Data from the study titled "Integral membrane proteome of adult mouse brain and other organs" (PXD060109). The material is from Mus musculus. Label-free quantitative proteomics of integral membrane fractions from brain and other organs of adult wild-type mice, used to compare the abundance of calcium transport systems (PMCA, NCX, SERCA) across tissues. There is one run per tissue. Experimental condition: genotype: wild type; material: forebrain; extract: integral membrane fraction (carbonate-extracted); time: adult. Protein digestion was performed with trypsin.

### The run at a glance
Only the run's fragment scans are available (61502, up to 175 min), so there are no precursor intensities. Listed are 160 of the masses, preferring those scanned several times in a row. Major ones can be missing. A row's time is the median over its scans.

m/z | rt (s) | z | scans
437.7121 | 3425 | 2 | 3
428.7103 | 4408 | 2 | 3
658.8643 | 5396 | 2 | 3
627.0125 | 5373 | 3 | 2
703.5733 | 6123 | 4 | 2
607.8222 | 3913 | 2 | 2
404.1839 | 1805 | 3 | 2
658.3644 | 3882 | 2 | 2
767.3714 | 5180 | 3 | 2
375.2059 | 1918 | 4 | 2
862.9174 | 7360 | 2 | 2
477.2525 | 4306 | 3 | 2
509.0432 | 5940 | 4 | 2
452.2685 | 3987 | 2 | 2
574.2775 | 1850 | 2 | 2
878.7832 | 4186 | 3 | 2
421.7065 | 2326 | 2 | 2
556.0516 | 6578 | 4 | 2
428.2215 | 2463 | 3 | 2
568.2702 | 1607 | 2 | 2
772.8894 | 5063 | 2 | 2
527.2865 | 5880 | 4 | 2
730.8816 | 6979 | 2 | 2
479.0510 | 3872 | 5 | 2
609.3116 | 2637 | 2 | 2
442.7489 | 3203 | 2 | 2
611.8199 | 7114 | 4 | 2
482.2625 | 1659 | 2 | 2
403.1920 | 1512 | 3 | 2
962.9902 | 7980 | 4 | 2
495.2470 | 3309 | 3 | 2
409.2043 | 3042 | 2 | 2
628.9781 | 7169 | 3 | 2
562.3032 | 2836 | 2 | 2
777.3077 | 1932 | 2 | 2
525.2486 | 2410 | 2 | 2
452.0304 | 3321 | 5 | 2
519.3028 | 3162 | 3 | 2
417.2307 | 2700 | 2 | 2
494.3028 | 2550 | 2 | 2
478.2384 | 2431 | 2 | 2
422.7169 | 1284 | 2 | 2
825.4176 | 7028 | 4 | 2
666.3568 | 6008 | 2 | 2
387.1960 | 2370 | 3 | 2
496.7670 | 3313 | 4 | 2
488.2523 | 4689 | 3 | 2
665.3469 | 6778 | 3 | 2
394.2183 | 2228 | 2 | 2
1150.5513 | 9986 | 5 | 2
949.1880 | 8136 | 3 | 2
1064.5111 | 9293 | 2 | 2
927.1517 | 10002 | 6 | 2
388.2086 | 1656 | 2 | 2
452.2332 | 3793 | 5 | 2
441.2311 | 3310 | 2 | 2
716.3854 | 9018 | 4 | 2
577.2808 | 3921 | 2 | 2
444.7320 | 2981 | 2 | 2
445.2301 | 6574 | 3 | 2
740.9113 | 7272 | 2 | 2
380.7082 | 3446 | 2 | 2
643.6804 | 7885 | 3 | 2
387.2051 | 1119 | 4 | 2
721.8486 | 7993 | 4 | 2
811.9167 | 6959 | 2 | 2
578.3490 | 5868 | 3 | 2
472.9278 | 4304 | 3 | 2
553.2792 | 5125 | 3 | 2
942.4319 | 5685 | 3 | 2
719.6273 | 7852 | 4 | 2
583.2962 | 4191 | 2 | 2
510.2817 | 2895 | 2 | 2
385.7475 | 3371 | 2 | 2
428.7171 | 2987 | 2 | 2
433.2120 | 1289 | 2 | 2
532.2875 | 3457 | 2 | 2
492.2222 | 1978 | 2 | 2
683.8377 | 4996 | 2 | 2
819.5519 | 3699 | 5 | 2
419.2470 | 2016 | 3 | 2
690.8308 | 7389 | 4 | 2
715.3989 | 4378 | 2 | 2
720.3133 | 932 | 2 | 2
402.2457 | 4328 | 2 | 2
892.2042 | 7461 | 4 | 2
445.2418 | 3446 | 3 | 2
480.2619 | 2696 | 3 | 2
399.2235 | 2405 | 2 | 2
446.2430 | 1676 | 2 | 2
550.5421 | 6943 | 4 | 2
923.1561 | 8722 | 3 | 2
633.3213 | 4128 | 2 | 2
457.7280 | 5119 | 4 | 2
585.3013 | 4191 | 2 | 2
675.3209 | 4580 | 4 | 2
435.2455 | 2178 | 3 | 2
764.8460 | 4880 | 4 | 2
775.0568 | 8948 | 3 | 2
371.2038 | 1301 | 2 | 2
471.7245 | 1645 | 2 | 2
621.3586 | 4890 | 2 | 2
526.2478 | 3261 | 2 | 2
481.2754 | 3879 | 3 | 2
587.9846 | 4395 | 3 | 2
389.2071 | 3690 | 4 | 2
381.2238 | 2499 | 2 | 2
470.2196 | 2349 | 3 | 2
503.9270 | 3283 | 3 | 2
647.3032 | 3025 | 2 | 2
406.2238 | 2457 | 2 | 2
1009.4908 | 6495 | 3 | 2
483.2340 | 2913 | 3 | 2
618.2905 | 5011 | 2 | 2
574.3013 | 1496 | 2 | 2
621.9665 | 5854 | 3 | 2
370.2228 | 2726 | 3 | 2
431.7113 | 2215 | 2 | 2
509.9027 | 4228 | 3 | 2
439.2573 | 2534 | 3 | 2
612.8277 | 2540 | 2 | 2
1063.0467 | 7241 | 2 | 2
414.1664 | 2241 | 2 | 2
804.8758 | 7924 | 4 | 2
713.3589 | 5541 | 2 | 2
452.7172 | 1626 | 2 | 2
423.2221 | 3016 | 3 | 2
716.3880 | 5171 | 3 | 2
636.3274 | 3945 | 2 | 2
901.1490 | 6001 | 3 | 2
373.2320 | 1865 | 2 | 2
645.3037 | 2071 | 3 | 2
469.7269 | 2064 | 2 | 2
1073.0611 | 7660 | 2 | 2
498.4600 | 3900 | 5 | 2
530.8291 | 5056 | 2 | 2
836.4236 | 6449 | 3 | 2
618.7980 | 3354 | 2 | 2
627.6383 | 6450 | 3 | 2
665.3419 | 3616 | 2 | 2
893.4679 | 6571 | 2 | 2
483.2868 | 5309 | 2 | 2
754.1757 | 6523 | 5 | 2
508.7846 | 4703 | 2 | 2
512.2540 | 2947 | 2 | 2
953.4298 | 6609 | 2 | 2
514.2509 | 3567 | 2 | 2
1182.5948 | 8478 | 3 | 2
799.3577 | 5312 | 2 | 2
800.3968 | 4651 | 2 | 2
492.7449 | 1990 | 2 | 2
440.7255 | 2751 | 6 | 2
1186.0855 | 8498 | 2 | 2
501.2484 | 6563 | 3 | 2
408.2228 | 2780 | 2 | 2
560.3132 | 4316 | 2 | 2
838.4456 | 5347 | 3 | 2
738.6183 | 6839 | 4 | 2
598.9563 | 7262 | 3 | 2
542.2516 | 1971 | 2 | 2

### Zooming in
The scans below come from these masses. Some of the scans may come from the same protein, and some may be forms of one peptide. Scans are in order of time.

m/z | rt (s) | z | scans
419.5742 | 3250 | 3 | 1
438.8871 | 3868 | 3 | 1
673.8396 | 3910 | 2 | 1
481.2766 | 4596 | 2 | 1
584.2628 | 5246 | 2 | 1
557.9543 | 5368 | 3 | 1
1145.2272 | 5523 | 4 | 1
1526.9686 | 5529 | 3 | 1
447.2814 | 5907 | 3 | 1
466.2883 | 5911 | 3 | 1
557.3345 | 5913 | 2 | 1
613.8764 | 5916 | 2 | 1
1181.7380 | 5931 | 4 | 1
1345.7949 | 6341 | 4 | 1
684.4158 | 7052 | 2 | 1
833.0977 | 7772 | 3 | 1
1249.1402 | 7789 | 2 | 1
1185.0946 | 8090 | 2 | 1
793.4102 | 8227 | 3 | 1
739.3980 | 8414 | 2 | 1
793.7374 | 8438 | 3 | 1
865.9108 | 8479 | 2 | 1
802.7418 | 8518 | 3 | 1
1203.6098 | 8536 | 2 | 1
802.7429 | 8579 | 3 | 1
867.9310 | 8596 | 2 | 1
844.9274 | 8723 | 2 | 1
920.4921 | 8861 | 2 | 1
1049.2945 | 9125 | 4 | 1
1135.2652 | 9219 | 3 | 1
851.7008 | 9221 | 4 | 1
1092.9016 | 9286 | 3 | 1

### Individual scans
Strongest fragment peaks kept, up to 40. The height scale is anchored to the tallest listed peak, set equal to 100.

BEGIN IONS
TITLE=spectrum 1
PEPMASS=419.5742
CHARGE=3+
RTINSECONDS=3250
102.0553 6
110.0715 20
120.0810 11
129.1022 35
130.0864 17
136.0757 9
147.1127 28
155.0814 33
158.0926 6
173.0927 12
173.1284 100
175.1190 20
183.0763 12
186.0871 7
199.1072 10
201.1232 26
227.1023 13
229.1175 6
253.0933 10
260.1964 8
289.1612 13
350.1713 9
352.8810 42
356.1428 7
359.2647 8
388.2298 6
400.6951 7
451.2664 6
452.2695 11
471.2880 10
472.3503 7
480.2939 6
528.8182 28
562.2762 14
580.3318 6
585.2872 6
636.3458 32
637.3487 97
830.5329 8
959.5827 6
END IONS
Peak assignments:
a1	102.0553
y1-H2O	129.1022
y1-NH3	130.0864
y1	147.1127
a2	173.0927
b2-H2O	183.0763
y2	260.1964
y9³⁺	352.8810
PEE internal	356.1428
y3	359.2647
y8-H2O²⁺	471.2880
y4	472.3503
y8²⁺	480.2939
y9²⁺	528.8182
PEETK internal	585.2872
y7	830.5329
y8	959.5827
Proposed peptide: EAPEETKIVIK
Assignment confidence: near certain, 99%

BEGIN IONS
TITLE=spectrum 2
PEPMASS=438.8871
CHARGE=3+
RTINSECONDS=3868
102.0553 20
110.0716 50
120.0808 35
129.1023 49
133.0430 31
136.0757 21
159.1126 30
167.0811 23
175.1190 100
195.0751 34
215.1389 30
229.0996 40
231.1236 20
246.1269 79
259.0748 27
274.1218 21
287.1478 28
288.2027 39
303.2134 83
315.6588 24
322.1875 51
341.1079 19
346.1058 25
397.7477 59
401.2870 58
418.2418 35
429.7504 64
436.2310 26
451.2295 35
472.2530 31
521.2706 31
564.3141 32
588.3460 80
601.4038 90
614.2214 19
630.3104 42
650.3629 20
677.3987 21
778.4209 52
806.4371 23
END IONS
Peak assignments:
immonium E	102.0553
a1	133.0430
y1	175.1190
a2	246.1269
b2	274.1218
y2	303.2134
ED(-18.01)N internal	341.1079
y3	418.2418
y9²⁺	521.2706
y5	588.3460
b5	614.2214
Proposed peptide: C(+57.02)LED(-18.01)NLGIDKR
Assignment confidence: toss-up, 55%
Competing matches: C(+57.02)LE(-18.01)DNLGIDKR (long shot, 30%)
Localization is not certain.

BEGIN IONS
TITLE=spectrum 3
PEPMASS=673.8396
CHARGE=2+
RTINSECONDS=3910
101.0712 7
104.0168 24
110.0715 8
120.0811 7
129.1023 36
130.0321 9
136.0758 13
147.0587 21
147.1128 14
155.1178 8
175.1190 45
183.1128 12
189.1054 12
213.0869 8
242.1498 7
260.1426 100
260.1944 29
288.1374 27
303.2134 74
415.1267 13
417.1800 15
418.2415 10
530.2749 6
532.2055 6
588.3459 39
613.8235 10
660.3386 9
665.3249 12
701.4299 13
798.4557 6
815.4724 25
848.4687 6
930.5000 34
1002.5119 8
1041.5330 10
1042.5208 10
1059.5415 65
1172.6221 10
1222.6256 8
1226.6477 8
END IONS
Peak assignments:
a1	147.0587
y1	175.1190
a2	260.1426
b2	288.1374
y2	303.2134
b3	417.1800
y3	418.2415
y9²⁺	530.2749
b4	532.2055
y5	588.3459
parent-NH3²⁺	665.3249
y6	701.4299
y7	815.4724
y8	930.5000
y9-H2O	1041.5330
y9-NH3	1042.5208
y9	1059.5415
y10	1172.6221
Proposed peptide: C(+71.04)LEDNLGIDKR
Assignment confidence: very likely, 90%

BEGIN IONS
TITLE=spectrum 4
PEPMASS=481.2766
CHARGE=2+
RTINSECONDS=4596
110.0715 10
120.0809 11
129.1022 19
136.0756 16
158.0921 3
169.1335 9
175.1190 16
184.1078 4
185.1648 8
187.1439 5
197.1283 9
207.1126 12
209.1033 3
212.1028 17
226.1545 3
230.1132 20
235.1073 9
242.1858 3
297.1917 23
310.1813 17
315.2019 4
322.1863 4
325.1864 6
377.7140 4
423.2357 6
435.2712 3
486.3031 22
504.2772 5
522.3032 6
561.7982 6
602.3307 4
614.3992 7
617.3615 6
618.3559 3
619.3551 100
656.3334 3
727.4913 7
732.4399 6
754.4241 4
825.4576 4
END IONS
Peak assignments:
immonium F	120.0809
y1-NH3	158.0921
PV-CO internal	169.1335
y1	175.1190
PV internal	197.1283
b3-H2O	212.1028
b3	230.1132
y5²⁺	310.1813
y2	322.1863
b4-H2O	325.1864
y3	423.2357
y4	522.3032
y5-NH3	602.3307
y5	619.3551
y6	732.4399
Proposed peptide: AGTLPVTFR
Assignment confidence: near certain, 99%

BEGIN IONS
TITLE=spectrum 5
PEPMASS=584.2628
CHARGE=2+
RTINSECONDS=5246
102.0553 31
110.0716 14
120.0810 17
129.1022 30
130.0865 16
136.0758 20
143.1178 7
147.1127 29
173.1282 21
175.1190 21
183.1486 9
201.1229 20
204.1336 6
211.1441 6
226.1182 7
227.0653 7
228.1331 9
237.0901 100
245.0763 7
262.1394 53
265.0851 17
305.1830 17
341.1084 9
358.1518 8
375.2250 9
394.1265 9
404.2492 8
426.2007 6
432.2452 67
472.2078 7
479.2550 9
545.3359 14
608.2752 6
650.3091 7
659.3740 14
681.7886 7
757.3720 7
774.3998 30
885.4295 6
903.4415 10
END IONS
Peak assignments:
immonium E	102.0553
y1-H2O	129.1022
y1-NH3	130.0865
y1	147.1127
ED-H2O internal	227.0653
NL internal	228.1331
a2	237.0901
ED internal	245.0763
y2	262.1394
b2	265.0851
y3	375.2250
b3	394.1265
y4	432.2452
y6	659.3740
y7-NH3	757.3720
y7	774.3998
y8-H2O	885.4295
y8	903.4415
Proposed peptide: C(+47.98)LEDNLGIDK
Assignment confidence: very likely, 85%

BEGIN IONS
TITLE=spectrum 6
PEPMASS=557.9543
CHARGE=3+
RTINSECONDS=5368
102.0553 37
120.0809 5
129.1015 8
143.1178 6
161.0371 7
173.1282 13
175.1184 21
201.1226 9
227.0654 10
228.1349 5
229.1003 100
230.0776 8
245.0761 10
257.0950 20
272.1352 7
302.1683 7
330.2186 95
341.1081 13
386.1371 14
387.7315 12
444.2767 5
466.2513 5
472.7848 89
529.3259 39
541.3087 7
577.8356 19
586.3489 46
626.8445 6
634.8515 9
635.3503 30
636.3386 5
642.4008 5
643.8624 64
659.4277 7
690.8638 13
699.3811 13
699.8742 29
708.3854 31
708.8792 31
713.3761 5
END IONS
Peak assignments: nothing assigned
Proposed peptide: unassigned

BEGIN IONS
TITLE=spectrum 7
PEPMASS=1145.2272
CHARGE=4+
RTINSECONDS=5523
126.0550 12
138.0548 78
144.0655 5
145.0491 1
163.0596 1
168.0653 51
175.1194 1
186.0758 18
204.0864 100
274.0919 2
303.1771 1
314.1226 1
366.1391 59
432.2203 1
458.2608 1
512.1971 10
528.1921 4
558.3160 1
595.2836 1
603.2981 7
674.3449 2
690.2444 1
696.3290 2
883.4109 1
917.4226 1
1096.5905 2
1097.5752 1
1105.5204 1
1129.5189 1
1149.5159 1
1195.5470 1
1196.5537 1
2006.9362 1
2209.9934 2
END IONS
Peak assignments:
HexNAc fragment	138.0548
HexNAc fragment	144.0655
HexNAc-2H2O	168.0653
HexNAc-H2O	186.0758
HexNAc	204.0864
NeuAc-H2O	274.0919
HexHexNAc	366.1391
HexHexNAcFuc	512.1971
Hex2HexNAc	528.1921
y5	603.2981
y6	674.3449
y8	917.4226
Y1²⁺	1105.5204
y10	1149.5159
Y0	2006.9362
Y1	2209.9934
Proposed peptide: AVISMLNETMNEAPEETK with an N-glycan of about 2571 Da, composition not settled
Assignment confidence: very likely, 90%

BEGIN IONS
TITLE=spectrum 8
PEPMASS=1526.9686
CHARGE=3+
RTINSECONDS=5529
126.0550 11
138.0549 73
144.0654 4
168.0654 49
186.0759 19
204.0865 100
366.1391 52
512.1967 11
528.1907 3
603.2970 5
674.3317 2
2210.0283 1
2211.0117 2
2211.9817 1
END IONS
Peak assignments: nothing assigned
Proposed peptide: unassigned

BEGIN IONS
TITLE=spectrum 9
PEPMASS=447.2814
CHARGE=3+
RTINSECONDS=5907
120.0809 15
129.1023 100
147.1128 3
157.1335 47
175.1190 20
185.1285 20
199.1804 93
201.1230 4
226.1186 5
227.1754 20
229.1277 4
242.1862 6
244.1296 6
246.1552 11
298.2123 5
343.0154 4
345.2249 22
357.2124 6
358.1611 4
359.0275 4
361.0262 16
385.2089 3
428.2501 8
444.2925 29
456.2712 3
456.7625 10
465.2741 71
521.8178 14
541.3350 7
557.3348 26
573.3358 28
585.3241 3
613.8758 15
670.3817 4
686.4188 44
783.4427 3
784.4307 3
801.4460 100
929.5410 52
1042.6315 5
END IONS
Peak assignments:
IA-CO internal	157.1335
y1	175.1190
IA internal	185.1285
a2	199.1804
b2	227.1754
y2-NH3	229.1277
IK internal	242.1862
KD internal	244.1296
y2	246.1552
b3	298.2123
y3	345.2249
IKD internal	357.2124
DLE internal	358.1611
AIKD internal	428.2501
y4	444.2925
y8-H2O²⁺	456.2712
y8-NH3²⁺	456.7625
y8²⁺	465.2741
y9²⁺	521.8178
y10²⁺	557.3348
y5	573.3358
y11²⁺	613.8758
y6	686.4188
y7-H2O	783.4427
y7	801.4460
y8	929.5410
y9	1042.6315
Proposed peptide: IIAIKDLEVVAR
Assignment confidence: near certain, 99%

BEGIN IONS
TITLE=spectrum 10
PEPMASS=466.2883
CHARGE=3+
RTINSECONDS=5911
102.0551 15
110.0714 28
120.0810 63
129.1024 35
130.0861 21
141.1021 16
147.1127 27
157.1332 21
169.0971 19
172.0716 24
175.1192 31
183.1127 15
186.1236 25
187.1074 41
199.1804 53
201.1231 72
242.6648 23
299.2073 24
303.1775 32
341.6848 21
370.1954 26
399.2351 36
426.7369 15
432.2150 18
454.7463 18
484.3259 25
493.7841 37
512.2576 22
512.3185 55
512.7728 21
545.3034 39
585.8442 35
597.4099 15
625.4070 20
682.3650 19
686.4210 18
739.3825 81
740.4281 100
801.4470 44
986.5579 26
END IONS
Peak assignments:
immonium E	102.0551
y1	175.1192
a2	199.1804
y8²⁺	493.7841
y10²⁺	585.8442
y6	686.4210
y7	801.4470
y8	986.5579
Proposed peptide: IIAIK(+57.02)DLEVVAR
Assignment confidence: toss-up, 40%

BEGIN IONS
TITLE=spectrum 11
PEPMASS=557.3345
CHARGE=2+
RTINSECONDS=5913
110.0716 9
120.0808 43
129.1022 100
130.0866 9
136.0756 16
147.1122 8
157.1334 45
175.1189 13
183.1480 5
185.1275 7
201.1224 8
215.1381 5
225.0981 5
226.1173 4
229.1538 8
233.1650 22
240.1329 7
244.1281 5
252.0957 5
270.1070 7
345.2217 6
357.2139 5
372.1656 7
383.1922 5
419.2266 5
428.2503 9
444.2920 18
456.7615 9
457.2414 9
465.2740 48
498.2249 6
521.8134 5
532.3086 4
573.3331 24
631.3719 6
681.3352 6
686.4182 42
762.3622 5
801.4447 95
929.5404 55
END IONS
Compared with scan 9, this peptide measures about 226.17 Da lighter. Shared peaks include scan 9's y3, y4, y5, y6, y7, y8, y8²⁺ and y9²⁺.
Peak assignments:
a2	157.1334
y1	175.1189
b2	185.1275
KD internal	244.1281
y3	345.2217
IKD internal	357.2139
b4	428.2503
y4	444.2920
y8-NH3²⁺	456.7615
y8²⁺	465.2740
y9²⁺	521.8134
y5	573.3331
y6	686.4182
y7	801.4447
y8	929.5404
Proposed peptide: AIKDLEVVAR
Assignment confidence: near certain, 99%

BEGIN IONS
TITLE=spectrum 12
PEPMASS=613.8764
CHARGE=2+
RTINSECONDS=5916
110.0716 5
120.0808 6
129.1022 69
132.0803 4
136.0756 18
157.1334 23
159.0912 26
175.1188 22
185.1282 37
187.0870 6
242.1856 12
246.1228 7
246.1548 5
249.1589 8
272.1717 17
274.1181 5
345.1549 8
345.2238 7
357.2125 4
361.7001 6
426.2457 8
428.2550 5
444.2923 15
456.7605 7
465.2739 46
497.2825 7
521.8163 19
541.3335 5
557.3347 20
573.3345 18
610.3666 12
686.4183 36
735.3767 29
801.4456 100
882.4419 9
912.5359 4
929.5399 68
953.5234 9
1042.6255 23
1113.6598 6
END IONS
Relative to scan 11, the neutral mass is about 113.08 Da heavier. Shared peaks include scan 11's y3, y4, y5, y6, y7, y8, y8²⁺ and y9²⁺. Moved by the same mass: that scan's b4 to 541.3335 (b5 here).
Peak assignments:
a2	157.1334
y1	175.1188
b2	185.1282
IK internal	242.1856
y2	246.1548
y3	345.2238
IKD internal	357.2125
y4	444.2923
y8-NH3²⁺	456.7605
y8²⁺	465.2739
y9²⁺	521.8163
b5	541.3335
y10²⁺	557.3347
y5	573.3345
y6	686.4183
y7	801.4456
y8	929.5399
y9	1042.6255
y10	1113.6598
Proposed peptide: IAIKDLEVVAR
Assignment confidence: near certain, 99%

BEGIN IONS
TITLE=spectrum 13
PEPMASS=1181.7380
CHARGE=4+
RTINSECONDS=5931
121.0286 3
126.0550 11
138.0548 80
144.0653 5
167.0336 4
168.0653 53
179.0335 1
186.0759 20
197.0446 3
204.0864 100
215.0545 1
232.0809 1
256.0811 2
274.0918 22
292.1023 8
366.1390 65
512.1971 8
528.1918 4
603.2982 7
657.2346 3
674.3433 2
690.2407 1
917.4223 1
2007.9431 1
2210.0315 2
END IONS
Peak assignments: nothing assigned
Proposed peptide: no confident match

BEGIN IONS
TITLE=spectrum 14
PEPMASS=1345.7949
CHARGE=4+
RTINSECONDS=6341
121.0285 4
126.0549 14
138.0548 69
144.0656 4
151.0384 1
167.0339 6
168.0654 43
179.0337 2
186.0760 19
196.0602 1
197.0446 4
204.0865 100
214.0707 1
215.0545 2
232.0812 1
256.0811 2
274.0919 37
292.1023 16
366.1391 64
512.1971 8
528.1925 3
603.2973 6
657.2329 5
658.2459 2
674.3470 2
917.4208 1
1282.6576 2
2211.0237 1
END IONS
Peak assignments: nothing assigned
Proposed peptide: unknown

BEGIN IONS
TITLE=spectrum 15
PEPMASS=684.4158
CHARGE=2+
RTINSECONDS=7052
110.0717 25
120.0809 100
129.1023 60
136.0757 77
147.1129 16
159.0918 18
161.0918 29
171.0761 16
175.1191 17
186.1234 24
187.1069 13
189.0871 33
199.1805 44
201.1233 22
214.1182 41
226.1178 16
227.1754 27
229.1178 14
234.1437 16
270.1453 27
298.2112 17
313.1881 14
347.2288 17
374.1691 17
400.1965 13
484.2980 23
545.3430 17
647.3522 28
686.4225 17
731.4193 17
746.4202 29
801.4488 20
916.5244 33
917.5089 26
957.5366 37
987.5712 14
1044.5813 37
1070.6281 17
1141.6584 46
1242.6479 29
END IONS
Relative to scan 9, the neutral mass is about 27.99 Da heavier. Shared peaks include that scan's b2, b3, y1, y6 and y7. Shifted by that mass: scan 9's y8 to 957.5366, y9 to 1070.6281.
Peak assignments:
y1	175.1191
a2	199.1805
b2	227.1754
b3	298.2112
y6	686.4225
y7	801.4488
y8	957.5366
y9	1070.6281
y10	1141.6584
Proposed peptide: IIAIK(+27.99)DLEVVAR
Assignment confidence: very likely, 90%

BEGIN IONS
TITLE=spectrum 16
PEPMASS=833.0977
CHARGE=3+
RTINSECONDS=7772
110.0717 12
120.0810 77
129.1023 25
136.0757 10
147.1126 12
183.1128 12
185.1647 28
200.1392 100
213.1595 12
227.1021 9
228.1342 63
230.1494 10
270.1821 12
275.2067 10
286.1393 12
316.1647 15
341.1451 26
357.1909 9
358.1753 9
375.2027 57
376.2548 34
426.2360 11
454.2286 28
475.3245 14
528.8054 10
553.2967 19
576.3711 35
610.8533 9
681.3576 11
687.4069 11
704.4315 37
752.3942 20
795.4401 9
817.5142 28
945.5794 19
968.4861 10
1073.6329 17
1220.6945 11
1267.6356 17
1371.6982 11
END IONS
Peak assignments:
immonium F	120.0810
y1-H2O	129.1023
y1	147.1126
LV-CO internal	185.1647
a2	200.1392
LV internal	213.1595
PE internal	227.1021
b2	228.1342
TK internal	230.1494
y2	275.2067
PEN internal	341.1451
b3-H2O	357.1909
b3-NH3	358.1753
b3	375.2027
y3	376.2548
PENL internal	454.2286
y4	475.3245
y9-NH3²⁺	528.8054
PENLV internal	553.2967
y5	576.3711
y10²⁺	610.8533
PENLVQ internal	681.3576
y6-NH3	687.4069
y6	704.4315
y7	817.5142
y8	945.5794
y9	1073.6329
y10	1220.6945
y11	1371.6982
Proposed peptide: NLFPENLVQAC(+47.98)FQQIQTVTKK
Assignment confidence: very likely, 85%

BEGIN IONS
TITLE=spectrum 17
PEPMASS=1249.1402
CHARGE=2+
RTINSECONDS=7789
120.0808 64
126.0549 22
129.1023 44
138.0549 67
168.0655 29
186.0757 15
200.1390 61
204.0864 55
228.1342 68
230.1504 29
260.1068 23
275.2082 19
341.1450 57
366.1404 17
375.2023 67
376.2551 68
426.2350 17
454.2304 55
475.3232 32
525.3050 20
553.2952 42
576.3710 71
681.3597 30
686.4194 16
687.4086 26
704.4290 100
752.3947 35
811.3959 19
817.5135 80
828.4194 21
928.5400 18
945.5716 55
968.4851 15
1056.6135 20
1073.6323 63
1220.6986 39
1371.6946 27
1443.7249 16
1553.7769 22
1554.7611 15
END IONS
Same neutral mass as scan 16, at another charge and at about the same time. Shared peaks include that scan's y4, y5, y6, y7, y8, y9, y10 and y11.
Peak assignments:
immonium F	120.0808
y1-H2O	129.1023
a2	200.1390
b2	228.1342
TK internal	230.1504
y2	275.2082
PEN internal	341.1450
b3	375.2023
y3	376.2551
PENL internal	454.2304
y4	475.3232
PENLV internal	553.2952
y5	576.3710
PENLVQ internal	681.3597
y6-H2O	686.4194
y6-NH3	687.4086
y6	704.4290
b7-NH3	811.3959
y7	817.5135
b7	828.4194
y8-NH3	928.5400
y8	945.5716
y9-NH3	1056.6135
y9	1073.6323
y10	1220.6986
y11	1371.6946
Proposed peptide: NLFPENLVQAC(+47.98)FQQIQTVTKK
Assignment confidence: very likely, 90%

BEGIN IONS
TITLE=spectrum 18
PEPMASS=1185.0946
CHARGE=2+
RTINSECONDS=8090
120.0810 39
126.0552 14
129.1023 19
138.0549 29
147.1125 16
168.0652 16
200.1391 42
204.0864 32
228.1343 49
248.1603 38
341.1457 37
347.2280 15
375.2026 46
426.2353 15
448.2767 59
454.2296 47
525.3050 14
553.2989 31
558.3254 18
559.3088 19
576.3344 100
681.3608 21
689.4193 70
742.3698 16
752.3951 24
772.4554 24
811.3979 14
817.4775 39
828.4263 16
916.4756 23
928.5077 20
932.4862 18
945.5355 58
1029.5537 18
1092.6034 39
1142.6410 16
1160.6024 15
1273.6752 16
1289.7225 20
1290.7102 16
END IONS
Relative to scan 17, this peptide measures about 128.09 Da lighter. Shared peaks include that scan's b2, b3 and b7. Shifted by that mass: that scan's y2 to 147.1125 (y1 here), y3 to 248.1603 (y2 here), y4 to 347.2280 (y3 here), y5 to 448.2767 (y4 here), y6 to 576.3344 (y5 here).
Peak assignments:
immonium F	120.0810
y1-H2O	129.1023
y1	147.1125
a2	200.1391
b2	228.1343
y2	248.1603
PEN internal	341.1457
y3	347.2280
b3	375.2026
y4	448.2767
PENL internal	454.2296
PENLV internal	553.2989
y5-H2O	558.3254
y5-NH3	559.3088
y5	576.3344
PENLVQ internal	681.3608
y6	689.4193
b7-NH3	811.3979
y7	817.4775
b7	828.4263
y8-NH3	928.5077
y8	945.5355
y9	1092.6034
Proposed peptide: NLFPENLVQAC(+47.98)FQQIQTVTK
Assignment confidence: very likely, 85%

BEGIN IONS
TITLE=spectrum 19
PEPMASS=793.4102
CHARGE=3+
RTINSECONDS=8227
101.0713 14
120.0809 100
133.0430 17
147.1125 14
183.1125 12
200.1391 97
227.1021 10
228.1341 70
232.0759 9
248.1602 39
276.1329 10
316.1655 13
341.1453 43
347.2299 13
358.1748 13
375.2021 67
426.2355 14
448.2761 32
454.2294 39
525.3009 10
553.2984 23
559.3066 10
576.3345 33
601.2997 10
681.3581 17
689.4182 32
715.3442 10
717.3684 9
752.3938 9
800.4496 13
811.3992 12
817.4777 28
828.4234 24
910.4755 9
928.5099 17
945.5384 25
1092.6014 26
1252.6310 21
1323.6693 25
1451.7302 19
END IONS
Relative to scan 18, this peptide measures about 9.03 Da heavier. Recurring here: that scan's y2, y3, y4, y5, y6, y7, y8 and y9.
Peak assignments:
immonium Q	101.0713
immonium F	120.0809
immonium C(cam)	133.0430
y1	147.1125
a2	200.1391
PE internal	227.1021
b2	228.1341
AC(+57.02) internal	232.0759
y2	248.1602
FQ internal	276.1329
PEN internal	341.1453
y3	347.2299
b3-NH3	358.1748
b3	375.2021
y4	448.2761
PENL internal	454.2294
PENLV internal	553.2984
y5-NH3	559.3066
y5	576.3345
b5	601.2997
PENLVQ internal	681.3581
y6	689.4182
b6	715.3442
y12-H2O²⁺	717.3684
y7-NH3	800.4496
b7-NH3	811.3992
y7	817.4777
b7	828.4234
y8-NH3	928.5099
y8	945.5384
y9	1092.6014
y10	1252.6310
y11	1323.6693
y12	1451.7302
Proposed peptide: NLFPENLVQAC(+57.02)FQQIQTVTK
Assignment confidence: near certain, 99%

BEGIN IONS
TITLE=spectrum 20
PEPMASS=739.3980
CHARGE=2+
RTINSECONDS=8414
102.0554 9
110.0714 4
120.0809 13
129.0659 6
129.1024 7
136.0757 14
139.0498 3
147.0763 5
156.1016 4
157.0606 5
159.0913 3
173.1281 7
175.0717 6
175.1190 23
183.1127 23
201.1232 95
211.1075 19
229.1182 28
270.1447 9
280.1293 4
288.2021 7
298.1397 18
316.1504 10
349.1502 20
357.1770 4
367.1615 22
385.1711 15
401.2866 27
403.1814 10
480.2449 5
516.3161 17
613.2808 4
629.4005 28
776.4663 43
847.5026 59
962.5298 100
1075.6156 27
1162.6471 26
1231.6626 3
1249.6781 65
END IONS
Peak assignments:
a1	102.0554
immonium F	120.0809
SS-CO internal	147.0763
SS-H2O internal	157.0606
SS internal	175.0717
y1	175.1190
a2	201.1232
b2-H2O	211.1075
b2	229.1182
y2	288.2021
b3-H2O	298.1397
b3	316.1504
b4-H2O	385.1711
y3	401.2866
b4	403.1814
y4	516.3161
b6-H2O	613.2808
y5	629.4005
y6	776.4663
y7	847.5026
y8	962.5298
y9	1075.6156
y10	1162.6471
y11-H2O	1231.6626
y11	1249.6781
Proposed peptide: EVSSLDAFLDLIR
Assignment confidence: near certain, 99%

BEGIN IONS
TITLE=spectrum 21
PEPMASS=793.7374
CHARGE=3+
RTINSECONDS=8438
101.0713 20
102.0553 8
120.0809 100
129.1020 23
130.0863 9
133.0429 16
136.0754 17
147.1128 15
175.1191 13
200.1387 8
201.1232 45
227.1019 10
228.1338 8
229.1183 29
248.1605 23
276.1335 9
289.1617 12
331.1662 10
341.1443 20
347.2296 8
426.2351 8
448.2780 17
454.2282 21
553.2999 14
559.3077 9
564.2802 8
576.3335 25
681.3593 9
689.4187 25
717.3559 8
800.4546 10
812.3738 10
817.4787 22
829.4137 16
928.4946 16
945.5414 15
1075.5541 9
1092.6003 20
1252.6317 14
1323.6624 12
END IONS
Relative to scan 19, this peptide measures about 0.98 Da heavier. Recurring here: that scan's y4, y5, y6, y7, y8, y9, y10 and y11. Moved by the same mass: scan 19's b2 to 229.1183, b7 to 829.4137.
Peak assignments:
immonium Q	101.0713
immonium E	102.0553
immonium F	120.0809
y1-H2O	129.1020
y1-NH3	130.0863
immonium C(cam)	133.0429
y1	147.1128
NL-CO internal	200.1387
a2	201.1232
PE internal	227.1019
NL internal	228.1338
b2	229.1183
y2	248.1605
FQ internal	276.1335
PEN internal	341.1443
y3	347.2296
y4	448.2780
PENL internal	454.2282
PENLV internal	553.2999
y5-NH3	559.3077
y5	576.3335
PENLVQ internal	681.3593
y6	689.4187
y12-H2O²⁺	717.3559
y7-NH3	800.4546
b7-NH3	812.3738
y7	817.4787
b7	829.4137
b8	928.4946
y8	945.5414
y9	1092.6003
y10	1252.6317
y11	1323.6624
Proposed peptide: N(+0.98)LFPENLVQAC(+57.02)FQQIQTVTK
Assignment confidence: likely, 70%
Competing matches: NLFPEN(+0.98)LVQAC(+57.02)FQQIQTVTK (long shot, 25%)
Localization is not certain.

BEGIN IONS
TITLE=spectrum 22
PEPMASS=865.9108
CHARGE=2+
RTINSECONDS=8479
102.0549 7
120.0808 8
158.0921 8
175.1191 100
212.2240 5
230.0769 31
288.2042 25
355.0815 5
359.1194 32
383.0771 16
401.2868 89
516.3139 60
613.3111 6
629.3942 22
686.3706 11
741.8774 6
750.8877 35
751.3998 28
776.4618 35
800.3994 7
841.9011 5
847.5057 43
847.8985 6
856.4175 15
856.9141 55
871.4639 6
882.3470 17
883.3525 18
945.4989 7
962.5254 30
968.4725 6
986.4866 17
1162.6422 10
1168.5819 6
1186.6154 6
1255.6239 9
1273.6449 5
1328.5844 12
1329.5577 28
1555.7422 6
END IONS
Against scan 20, the neutral mass is about 253.03 Da heavier. The peaks in common include that scan's y1, y2, y3, y4, y5, y6 and y7.
Peak assignments:
immonium E	102.0549
immonium F	120.0808
y1-NH3	158.0921
y1	175.1191
b2	230.0769
y2	288.2042
b3	359.1194
y3	401.2868
y4	516.3139
y5	629.3942
y6	776.4618
y7	847.5057
parent-H2O²⁺	856.9141
y8-H2O	968.4725
y8	986.4866
y10-H2O	1168.5819
y10	1186.6154
y11-H2O	1255.6239
y11	1273.6449
Proposed peptide: NDEVSSLDAFLDLIR with an aluminium ion in place of three protons (+23.958 Da) (unlocalised)
Assignment confidence: very likely, 90%

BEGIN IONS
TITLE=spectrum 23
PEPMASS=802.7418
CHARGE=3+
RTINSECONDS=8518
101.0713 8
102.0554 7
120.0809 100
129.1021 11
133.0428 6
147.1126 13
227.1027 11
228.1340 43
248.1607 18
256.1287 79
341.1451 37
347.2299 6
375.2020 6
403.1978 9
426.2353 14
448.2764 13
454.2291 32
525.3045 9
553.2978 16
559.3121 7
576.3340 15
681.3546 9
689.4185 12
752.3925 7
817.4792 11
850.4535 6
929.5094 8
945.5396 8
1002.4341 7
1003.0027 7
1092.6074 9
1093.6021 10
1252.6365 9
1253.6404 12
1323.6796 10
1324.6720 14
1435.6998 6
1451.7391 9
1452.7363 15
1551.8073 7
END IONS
Against scan 19, this peptide measures about 27.99 Da heavier. The peaks in common include that scan's y5, y6, y7, y8, y9, y10, y11 and y12. Shifted by that mass: scan 19's b2 to 256.1287, b3 to 403.1978.
Peak assignments:
immonium Q	101.0713
immonium E	102.0554
immonium F	120.0809
y1-H2O	129.1021
immonium C(cam)	133.0428
y1	147.1126
PE internal	227.1027
a2	228.1340
y2	248.1607
b2	256.1287
PEN internal	341.1451
y3	347.2299
a3	375.2020
b3	403.1978
y4	448.2764
PENL internal	454.2291
PENLV internal	553.2978
y5-NH3	559.3121
y5	576.3340
PENLVQ internal	681.3546
y6	689.4185
y7	817.4792
y8	945.5396
y9	1092.6074
y9+i	1093.6021
y10	1252.6365
y10+i	1253.6404
y11	1323.6796
y11+i	1324.6720
y12	1451.7391
y12+i	1452.7363
Proposed peptide: (+27.99)-NLFPENLVQAC(+57.02)FQQIQTVTK
Assignment confidence: likely, 80%

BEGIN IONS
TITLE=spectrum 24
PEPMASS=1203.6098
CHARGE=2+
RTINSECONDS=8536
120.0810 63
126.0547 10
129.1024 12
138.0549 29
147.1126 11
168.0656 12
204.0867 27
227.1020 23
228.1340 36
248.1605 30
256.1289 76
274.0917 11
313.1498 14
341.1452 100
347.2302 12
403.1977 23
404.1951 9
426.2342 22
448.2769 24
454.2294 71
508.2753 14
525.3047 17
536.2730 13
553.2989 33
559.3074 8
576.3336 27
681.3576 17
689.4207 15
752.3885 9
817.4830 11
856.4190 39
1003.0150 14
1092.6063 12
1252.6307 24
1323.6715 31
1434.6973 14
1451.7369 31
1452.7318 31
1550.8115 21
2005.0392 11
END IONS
Compared with scan 19, this peptide measures about 28.00 Da heavier. Recurring here: that scan's y4, y5, y6, y7, y9, y10, y11 and y12. Shifted by that mass: scan 19's b2 to 256.1289, b3 to 403.1977, b7 to 856.4190.
Peak assignments:
immonium F	120.0810
y1-H2O	129.1024
y1	147.1126
PE internal	227.1020
a2	228.1340
y2	248.1605
b2	256.1289
PEN internal	341.1452
y3	347.2302
b3	403.1977
FQQ internal	404.1951
y4	448.2769
PENL internal	454.2294
PENLV internal	553.2989
y5-NH3	559.3074
y5	576.3336
PENLVQ internal	681.3576
y6	689.4207
y7	817.4830
b7	856.4190
y9	1092.6063
y10	1252.6307
y11	1323.6715
y12-NH3	1434.6973
y12	1451.7369
y12+i	1452.7318
y13	1550.8115
Proposed peptide: (+27.99)-NLFPENLVQAC(+57.02)FQQIQTVTK
Assignment confidence: very likely, 85%

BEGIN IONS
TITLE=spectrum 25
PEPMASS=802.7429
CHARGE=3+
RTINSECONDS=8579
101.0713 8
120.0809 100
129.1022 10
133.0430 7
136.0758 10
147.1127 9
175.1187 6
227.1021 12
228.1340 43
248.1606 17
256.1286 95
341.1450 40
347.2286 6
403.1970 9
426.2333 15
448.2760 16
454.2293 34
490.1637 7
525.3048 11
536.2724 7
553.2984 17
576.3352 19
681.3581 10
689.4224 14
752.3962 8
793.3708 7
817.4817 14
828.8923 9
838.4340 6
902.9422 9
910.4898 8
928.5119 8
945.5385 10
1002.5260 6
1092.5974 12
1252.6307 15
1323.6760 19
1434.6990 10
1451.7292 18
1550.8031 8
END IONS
The same neutral mass as scan 24, in a different charge state. The peaks in common include that scan's y5, y6, y7, y9, y10, y11, y12 and y13.
Peak assignments:
immonium Q	101.0713
immonium F	120.0809
y1-H2O	129.1022
immonium C(cam)	133.0430
y1	147.1127
PE internal	227.1021
a2	228.1340
y2	248.1606
b2	256.1286
PEN internal	341.1450
y3	347.2286
b3	403.1970
y4	448.2760
PENL internal	454.2293
PENLV internal	553.2984
y5	576.3352
PENLVQ internal	681.3581
y6	689.4224
y7	817.4817
y8-NH3	928.5119
y8	945.5385
y17²⁺	1002.5260
y9	1092.5974
y10	1252.6307
y11	1323.6760
y12-NH3	1434.6990
y12	1451.7292
y13	1550.8031
Proposed peptide: (+27.99)-NLFPENLVQAC(+57.02)FQQIQTVTK
Assignment confidence: very likely, 85%

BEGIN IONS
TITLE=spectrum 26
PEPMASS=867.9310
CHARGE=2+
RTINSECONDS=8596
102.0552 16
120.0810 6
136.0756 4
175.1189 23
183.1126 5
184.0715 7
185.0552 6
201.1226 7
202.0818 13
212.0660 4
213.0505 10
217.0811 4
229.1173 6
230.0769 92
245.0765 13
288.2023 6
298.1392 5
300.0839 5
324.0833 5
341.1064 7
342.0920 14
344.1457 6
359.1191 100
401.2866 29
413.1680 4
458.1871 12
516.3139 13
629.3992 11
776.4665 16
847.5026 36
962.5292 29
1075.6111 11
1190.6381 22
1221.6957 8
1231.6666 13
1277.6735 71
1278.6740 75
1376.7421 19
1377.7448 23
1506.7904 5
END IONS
Relative to scan 22, this peptide measures about 4.04 Da heavier. The peaks in common include scan 22's b3, y1, y2, y3, y4, y5, y6 and y7. Shifted by that mass: scan 22's y10 to 1190.6381, y11 to 1277.6735.
Peak assignments:
immonium E	102.0552
immonium F	120.0810
y1	175.1189
EV-CO internal	201.1226
a2	202.0818
b2-H2O	212.0660
b2-NH3	213.0505
DE-CO internal	217.0811
EV internal	229.1173
b2	230.0769
DE internal	245.0765
y2	288.2023
b3-H2O	341.1064
b3-NH3	342.0920
DEV internal	344.1457
b3	359.1191
y3	401.2866
b4	458.1871
y4	516.3139
y5	629.3992
y6	776.4665
y7	847.5026
y8	962.5292
y9	1075.6111
y10	1190.6381
y11	1277.6735
y11+i	1278.6740
y12	1376.7421
y12+i	1377.7448
Proposed peptide: NDEVSS(+27.99)LDAFLDLIR
Assignment confidence: very likely, 90%

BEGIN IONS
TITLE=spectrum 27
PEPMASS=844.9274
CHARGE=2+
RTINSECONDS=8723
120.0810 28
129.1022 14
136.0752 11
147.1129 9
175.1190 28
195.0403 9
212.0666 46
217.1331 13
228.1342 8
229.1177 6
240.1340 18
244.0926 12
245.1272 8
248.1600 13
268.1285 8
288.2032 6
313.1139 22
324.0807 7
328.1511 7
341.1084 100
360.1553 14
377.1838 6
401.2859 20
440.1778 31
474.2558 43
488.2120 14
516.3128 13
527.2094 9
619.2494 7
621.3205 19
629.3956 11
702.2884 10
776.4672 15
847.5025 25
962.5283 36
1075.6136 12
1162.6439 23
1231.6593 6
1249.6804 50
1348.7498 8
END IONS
Compared with scan 22, this peptide measures about 41.97 Da lighter. The peaks in common include that scan's y1, y2, y3, y4, y5, y6 and y7.
Peak assignments:
immonium F	120.0810
y1	175.1190
b2-NH3	195.0403
b2	212.0666
EV internal	229.1177
y2	288.2032
a3	313.1139
b3-NH3	324.0807
b3	341.1084
y3	401.2859
b4	440.1778
y4	516.3128
b5	527.2094
y5	629.3956
y6	776.4672
y7	847.5025
y8	962.5283
y9	1075.6136
y10	1162.6439
y11-H2O	1231.6593
y11	1249.6804
y12	1348.7498
Proposed peptide: ND(-18.01)EVSSLDAFLDLIR
Assignment confidence: very likely, 90%

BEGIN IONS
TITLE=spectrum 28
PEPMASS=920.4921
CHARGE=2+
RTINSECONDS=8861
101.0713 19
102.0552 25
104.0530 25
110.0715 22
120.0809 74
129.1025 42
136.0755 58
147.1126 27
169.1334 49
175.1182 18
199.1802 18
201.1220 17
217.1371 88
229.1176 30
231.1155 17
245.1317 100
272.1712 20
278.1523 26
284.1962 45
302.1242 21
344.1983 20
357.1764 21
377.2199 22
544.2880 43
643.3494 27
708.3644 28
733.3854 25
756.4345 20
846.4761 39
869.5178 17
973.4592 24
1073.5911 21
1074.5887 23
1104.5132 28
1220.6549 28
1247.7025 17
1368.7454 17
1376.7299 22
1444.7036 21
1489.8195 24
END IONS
Peak assignments:
immonium E	102.0552
immonium M	104.0530
immonium F	120.0809
y1-H2O	129.1025
y1	147.1126
VE-CO internal	201.1220
a2	217.1371
VE internal	229.1176
MV internal	231.1155
b2	245.1317
y2	278.1523
b3	344.1983
LNE internal	357.1764
y3	377.2199
y6	733.3854
y7	846.4761
y9	1073.5911
y9+i	1074.5887
y10	1220.6549
Proposed peptide: LMVEFFNILNEIVMK
Assignment confidence: near certain, 99%

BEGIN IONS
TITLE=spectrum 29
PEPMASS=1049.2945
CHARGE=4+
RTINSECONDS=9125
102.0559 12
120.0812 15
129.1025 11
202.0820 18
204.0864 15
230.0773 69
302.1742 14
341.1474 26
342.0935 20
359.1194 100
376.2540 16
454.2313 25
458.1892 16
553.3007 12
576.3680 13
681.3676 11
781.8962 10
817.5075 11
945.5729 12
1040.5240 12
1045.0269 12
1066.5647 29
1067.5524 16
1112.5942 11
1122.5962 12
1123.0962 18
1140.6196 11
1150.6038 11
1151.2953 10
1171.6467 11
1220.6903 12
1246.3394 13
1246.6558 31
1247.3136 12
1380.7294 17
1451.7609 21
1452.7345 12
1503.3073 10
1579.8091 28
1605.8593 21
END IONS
Compared with scan 16, the neutral mass is about 1696.88 Da heavier. The peaks in common include scan 16's y3, y5, y7, y8 and y10.
Peak assignments:
immonium E	102.0559
immonium F	120.0812
y1-H2O	129.1025
a2	202.0820
b2	230.0773
PEN internal	341.1474
b3-NH3	342.0935
b3	359.1194
y3	376.2540
PENL internal	454.2313
b4	458.1892
PENLV internal	553.3007
y5	576.3680
y13-NH3²⁺	781.8962
y7	817.5075
y8	945.5729
parent-NH3⁴⁺	1045.0269
y18²⁺	1066.5647
y29³⁺	1150.6038
y10	1220.6903
y32³⁺	1246.3394
y11	1380.7294
y12	1451.7609
y13	1579.8091
Proposed peptide: NDEVSSLDAFLDLIRNLFPENLVQAC(+57.02)FQQIQTVTKK
Assignment confidence: very likely, 90%

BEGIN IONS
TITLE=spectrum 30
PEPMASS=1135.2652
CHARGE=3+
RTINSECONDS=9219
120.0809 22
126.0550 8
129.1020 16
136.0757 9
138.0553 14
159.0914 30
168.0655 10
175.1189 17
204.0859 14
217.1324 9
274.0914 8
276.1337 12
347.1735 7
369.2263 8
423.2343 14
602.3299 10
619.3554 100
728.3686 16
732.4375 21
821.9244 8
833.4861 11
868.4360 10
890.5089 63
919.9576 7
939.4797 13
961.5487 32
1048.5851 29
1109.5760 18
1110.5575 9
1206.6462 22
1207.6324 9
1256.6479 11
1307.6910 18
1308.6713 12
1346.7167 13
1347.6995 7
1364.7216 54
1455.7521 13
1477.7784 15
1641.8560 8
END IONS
Compared with scan 4, this peptide measures about 2442.24 Da heavier. Shared peaks include that scan's y1, y3, y5 and y6.
Peak assignments:
immonium F	120.0809
immonium W	159.0914
y1	175.1189
FQ internal	276.1337
FQA internal	347.1735
y3	423.2343
y5-NH3	602.3299
y5	619.3554
b13²⁺	728.3686
y6	732.4375
y7	833.4861
b7	868.4360
y8	890.5089
b16-NH3²⁺	919.9576
b8	939.4797
y9	961.5487
y10	1048.5851
b10	1109.5760
y12	1206.6462
b11	1256.6479
y13	1307.6910
y14-H2O	1346.7167
y14-NH3	1347.6995
y14	1364.7216
b13	1455.7521
y15	1477.7784
Proposed peptide: KNPFSFFAGIFQAWITALGTASSAGTLPVTFR
Assignment confidence: near certain, 99%

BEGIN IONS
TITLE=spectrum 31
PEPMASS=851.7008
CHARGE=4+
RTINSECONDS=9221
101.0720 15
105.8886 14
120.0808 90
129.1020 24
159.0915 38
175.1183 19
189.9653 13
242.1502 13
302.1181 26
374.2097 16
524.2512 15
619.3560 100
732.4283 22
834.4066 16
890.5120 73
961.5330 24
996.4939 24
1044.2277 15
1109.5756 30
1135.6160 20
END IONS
The same neutral mass as scan 30, at another charge and at about the same time. Shared peaks include scan 30's b10, y1, y5, y6, y8 and y9.
Peak assignments:
immonium Q	101.0720
immonium F	120.0808
immonium W	159.0915
y1	175.1183
AGI internal	242.1502
y5	619.3560
y6	732.4283
y8	890.5120
y9	961.5330
b9	996.4939
b10	1109.5756
y11	1135.6160
Proposed peptide: KNPFSFFAGIFQAWITALGTASSAGTLPVTFR
Assignment confidence: very likely, 90%

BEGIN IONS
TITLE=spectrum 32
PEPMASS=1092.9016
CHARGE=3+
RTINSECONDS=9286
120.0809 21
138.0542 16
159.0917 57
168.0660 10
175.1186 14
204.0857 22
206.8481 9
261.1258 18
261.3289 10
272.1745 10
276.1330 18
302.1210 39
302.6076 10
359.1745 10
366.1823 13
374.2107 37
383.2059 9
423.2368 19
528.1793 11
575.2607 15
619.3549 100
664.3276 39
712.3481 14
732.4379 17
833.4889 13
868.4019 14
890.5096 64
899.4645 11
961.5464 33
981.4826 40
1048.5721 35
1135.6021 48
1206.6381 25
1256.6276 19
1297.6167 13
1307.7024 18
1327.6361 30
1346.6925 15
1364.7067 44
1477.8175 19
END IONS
Peak assignments:
immonium F	120.0809
immonium W	159.0917
y1	175.1186
FQ internal	276.1330
b3	359.1745
FFA internal	366.1823
y3	423.2368
b5-H2O	575.2607
y5	619.3549
y6	732.4379
y7	833.4889
b8	868.4019
y8	890.5096
y9	961.5464
b9	981.4826
y10	1048.5721
y11	1135.6021
y12	1206.6381
b11	1256.6276
y13	1307.7024
b12	1327.6361
y14-H2O	1346.6925
y14	1364.7067
y15	1477.8175
Proposed peptide: NPFSFFAGIFQAWITALGTASSAGTLPVTFR selected as M+1
Assignment confidence: near certain, 99%

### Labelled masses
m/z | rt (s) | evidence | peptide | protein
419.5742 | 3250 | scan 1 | EAPEETKIVIK | Slc1a2
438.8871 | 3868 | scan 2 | C(+57.02)LED(-18.01)NLGIDKR (site uncertain) | Slc1a2
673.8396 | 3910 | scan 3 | C(+71.04)LEDNLGIDKR | Slc1a2
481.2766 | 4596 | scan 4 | AGTLPVTFR | Slc1a2
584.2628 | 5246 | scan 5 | C(+47.98)LEDNLGIDK | Slc1a2
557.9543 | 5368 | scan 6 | unknown | -
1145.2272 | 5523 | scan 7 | AVISMLNETMNEAPEETK plus an N-glycan near 2571 Da; its composition is open | Slc1a2
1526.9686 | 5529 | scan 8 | unknown | -
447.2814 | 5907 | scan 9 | IIAIKDLEVVAR | Slc1a2
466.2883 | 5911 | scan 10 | IIAIK(+57.02)DLEVVAR (only a guess) | Slc1a2, if the peptide is right
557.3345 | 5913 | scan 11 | AIKDLEVVAR | Slc1a2
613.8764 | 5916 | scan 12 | IAIKDLEVVAR | Slc1a2
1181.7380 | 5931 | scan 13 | unknown | -
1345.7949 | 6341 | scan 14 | unknown | -
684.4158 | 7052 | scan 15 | IIAIK(+27.99)DLEVVAR | Slc1a2
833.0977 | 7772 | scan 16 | NLFPENLVQAC(+47.98)FQQIQTVTKK | Slc1a2
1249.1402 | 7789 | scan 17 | NLFPENLVQAC(+47.98)FQQIQTVTKK | Slc1a2
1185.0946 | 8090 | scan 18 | NLFPENLVQAC(+47.98)FQQIQTVTK | Slc1a2
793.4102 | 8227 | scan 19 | NLFPENLVQAC(+57.02)FQQIQTVTK | Slc1a2
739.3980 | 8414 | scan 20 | EVSSLDAFLDLIR | Slc1a2
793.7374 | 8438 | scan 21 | N(+0.98)LFPENLVQAC(+57.02)FQQIQTVTK (site uncertain) | Slc1a2
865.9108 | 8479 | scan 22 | NDEVSSLDAFLDLIR, carrying an aluminium ion in place of three protons (+23.958 Da) at an undetermined site | Slc1a2
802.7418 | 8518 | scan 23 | (+27.99)-NLFPENLVQAC(+57.02)FQQIQTVTK (uncertain) | Slc1a2, if the peptide is right
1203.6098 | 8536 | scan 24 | (+27.99)-NLFPENLVQAC(+57.02)FQQIQTVTK | Slc1a2
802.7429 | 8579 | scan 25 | (+27.99)-NLFPENLVQAC(+57.02)FQQIQTVTK | Slc1a2
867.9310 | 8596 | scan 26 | NDEVSS(+27.99)LDAFLDLIR | Slc1a2
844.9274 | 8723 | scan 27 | ND(-18.01)EVSSLDAFLDLIR | Slc1a2
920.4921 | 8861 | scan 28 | LMVEFFNILNEIVMK | Slc1a2
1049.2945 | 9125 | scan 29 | NDEVSSLDAFLDLIRNLFPENLVQAC(+57.02)FQQIQTVTKK | Slc1a2
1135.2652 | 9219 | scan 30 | KNPFSFFAGIFQAWITALGTASSAGTLPVTFR | Slc1a2
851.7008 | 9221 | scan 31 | KNPFSFFAGIFQAWITALGTASSAGTLPVTFR | Slc1a2
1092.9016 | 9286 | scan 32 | NPFSFFAGIFQAWITALGTASSAGTLPVTFR selected as M+1 | Slc1a2

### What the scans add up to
- Scans 1, 2, 3, 4, 5, 7, 9, 11, 12, 15, 16, 17, 18, 19, 20, 21, 22, 24, 25, 26, 27, 28, 29, 30, 31 and 32: 16 peptides of Excitatory amino acid transporter 2 (Slc1a2, P43006). These scans cover residues 159-194, 209-230, 264-278, 299-310 and 341-383 of its 572 residues. Scans 10 and 23 may belong here too.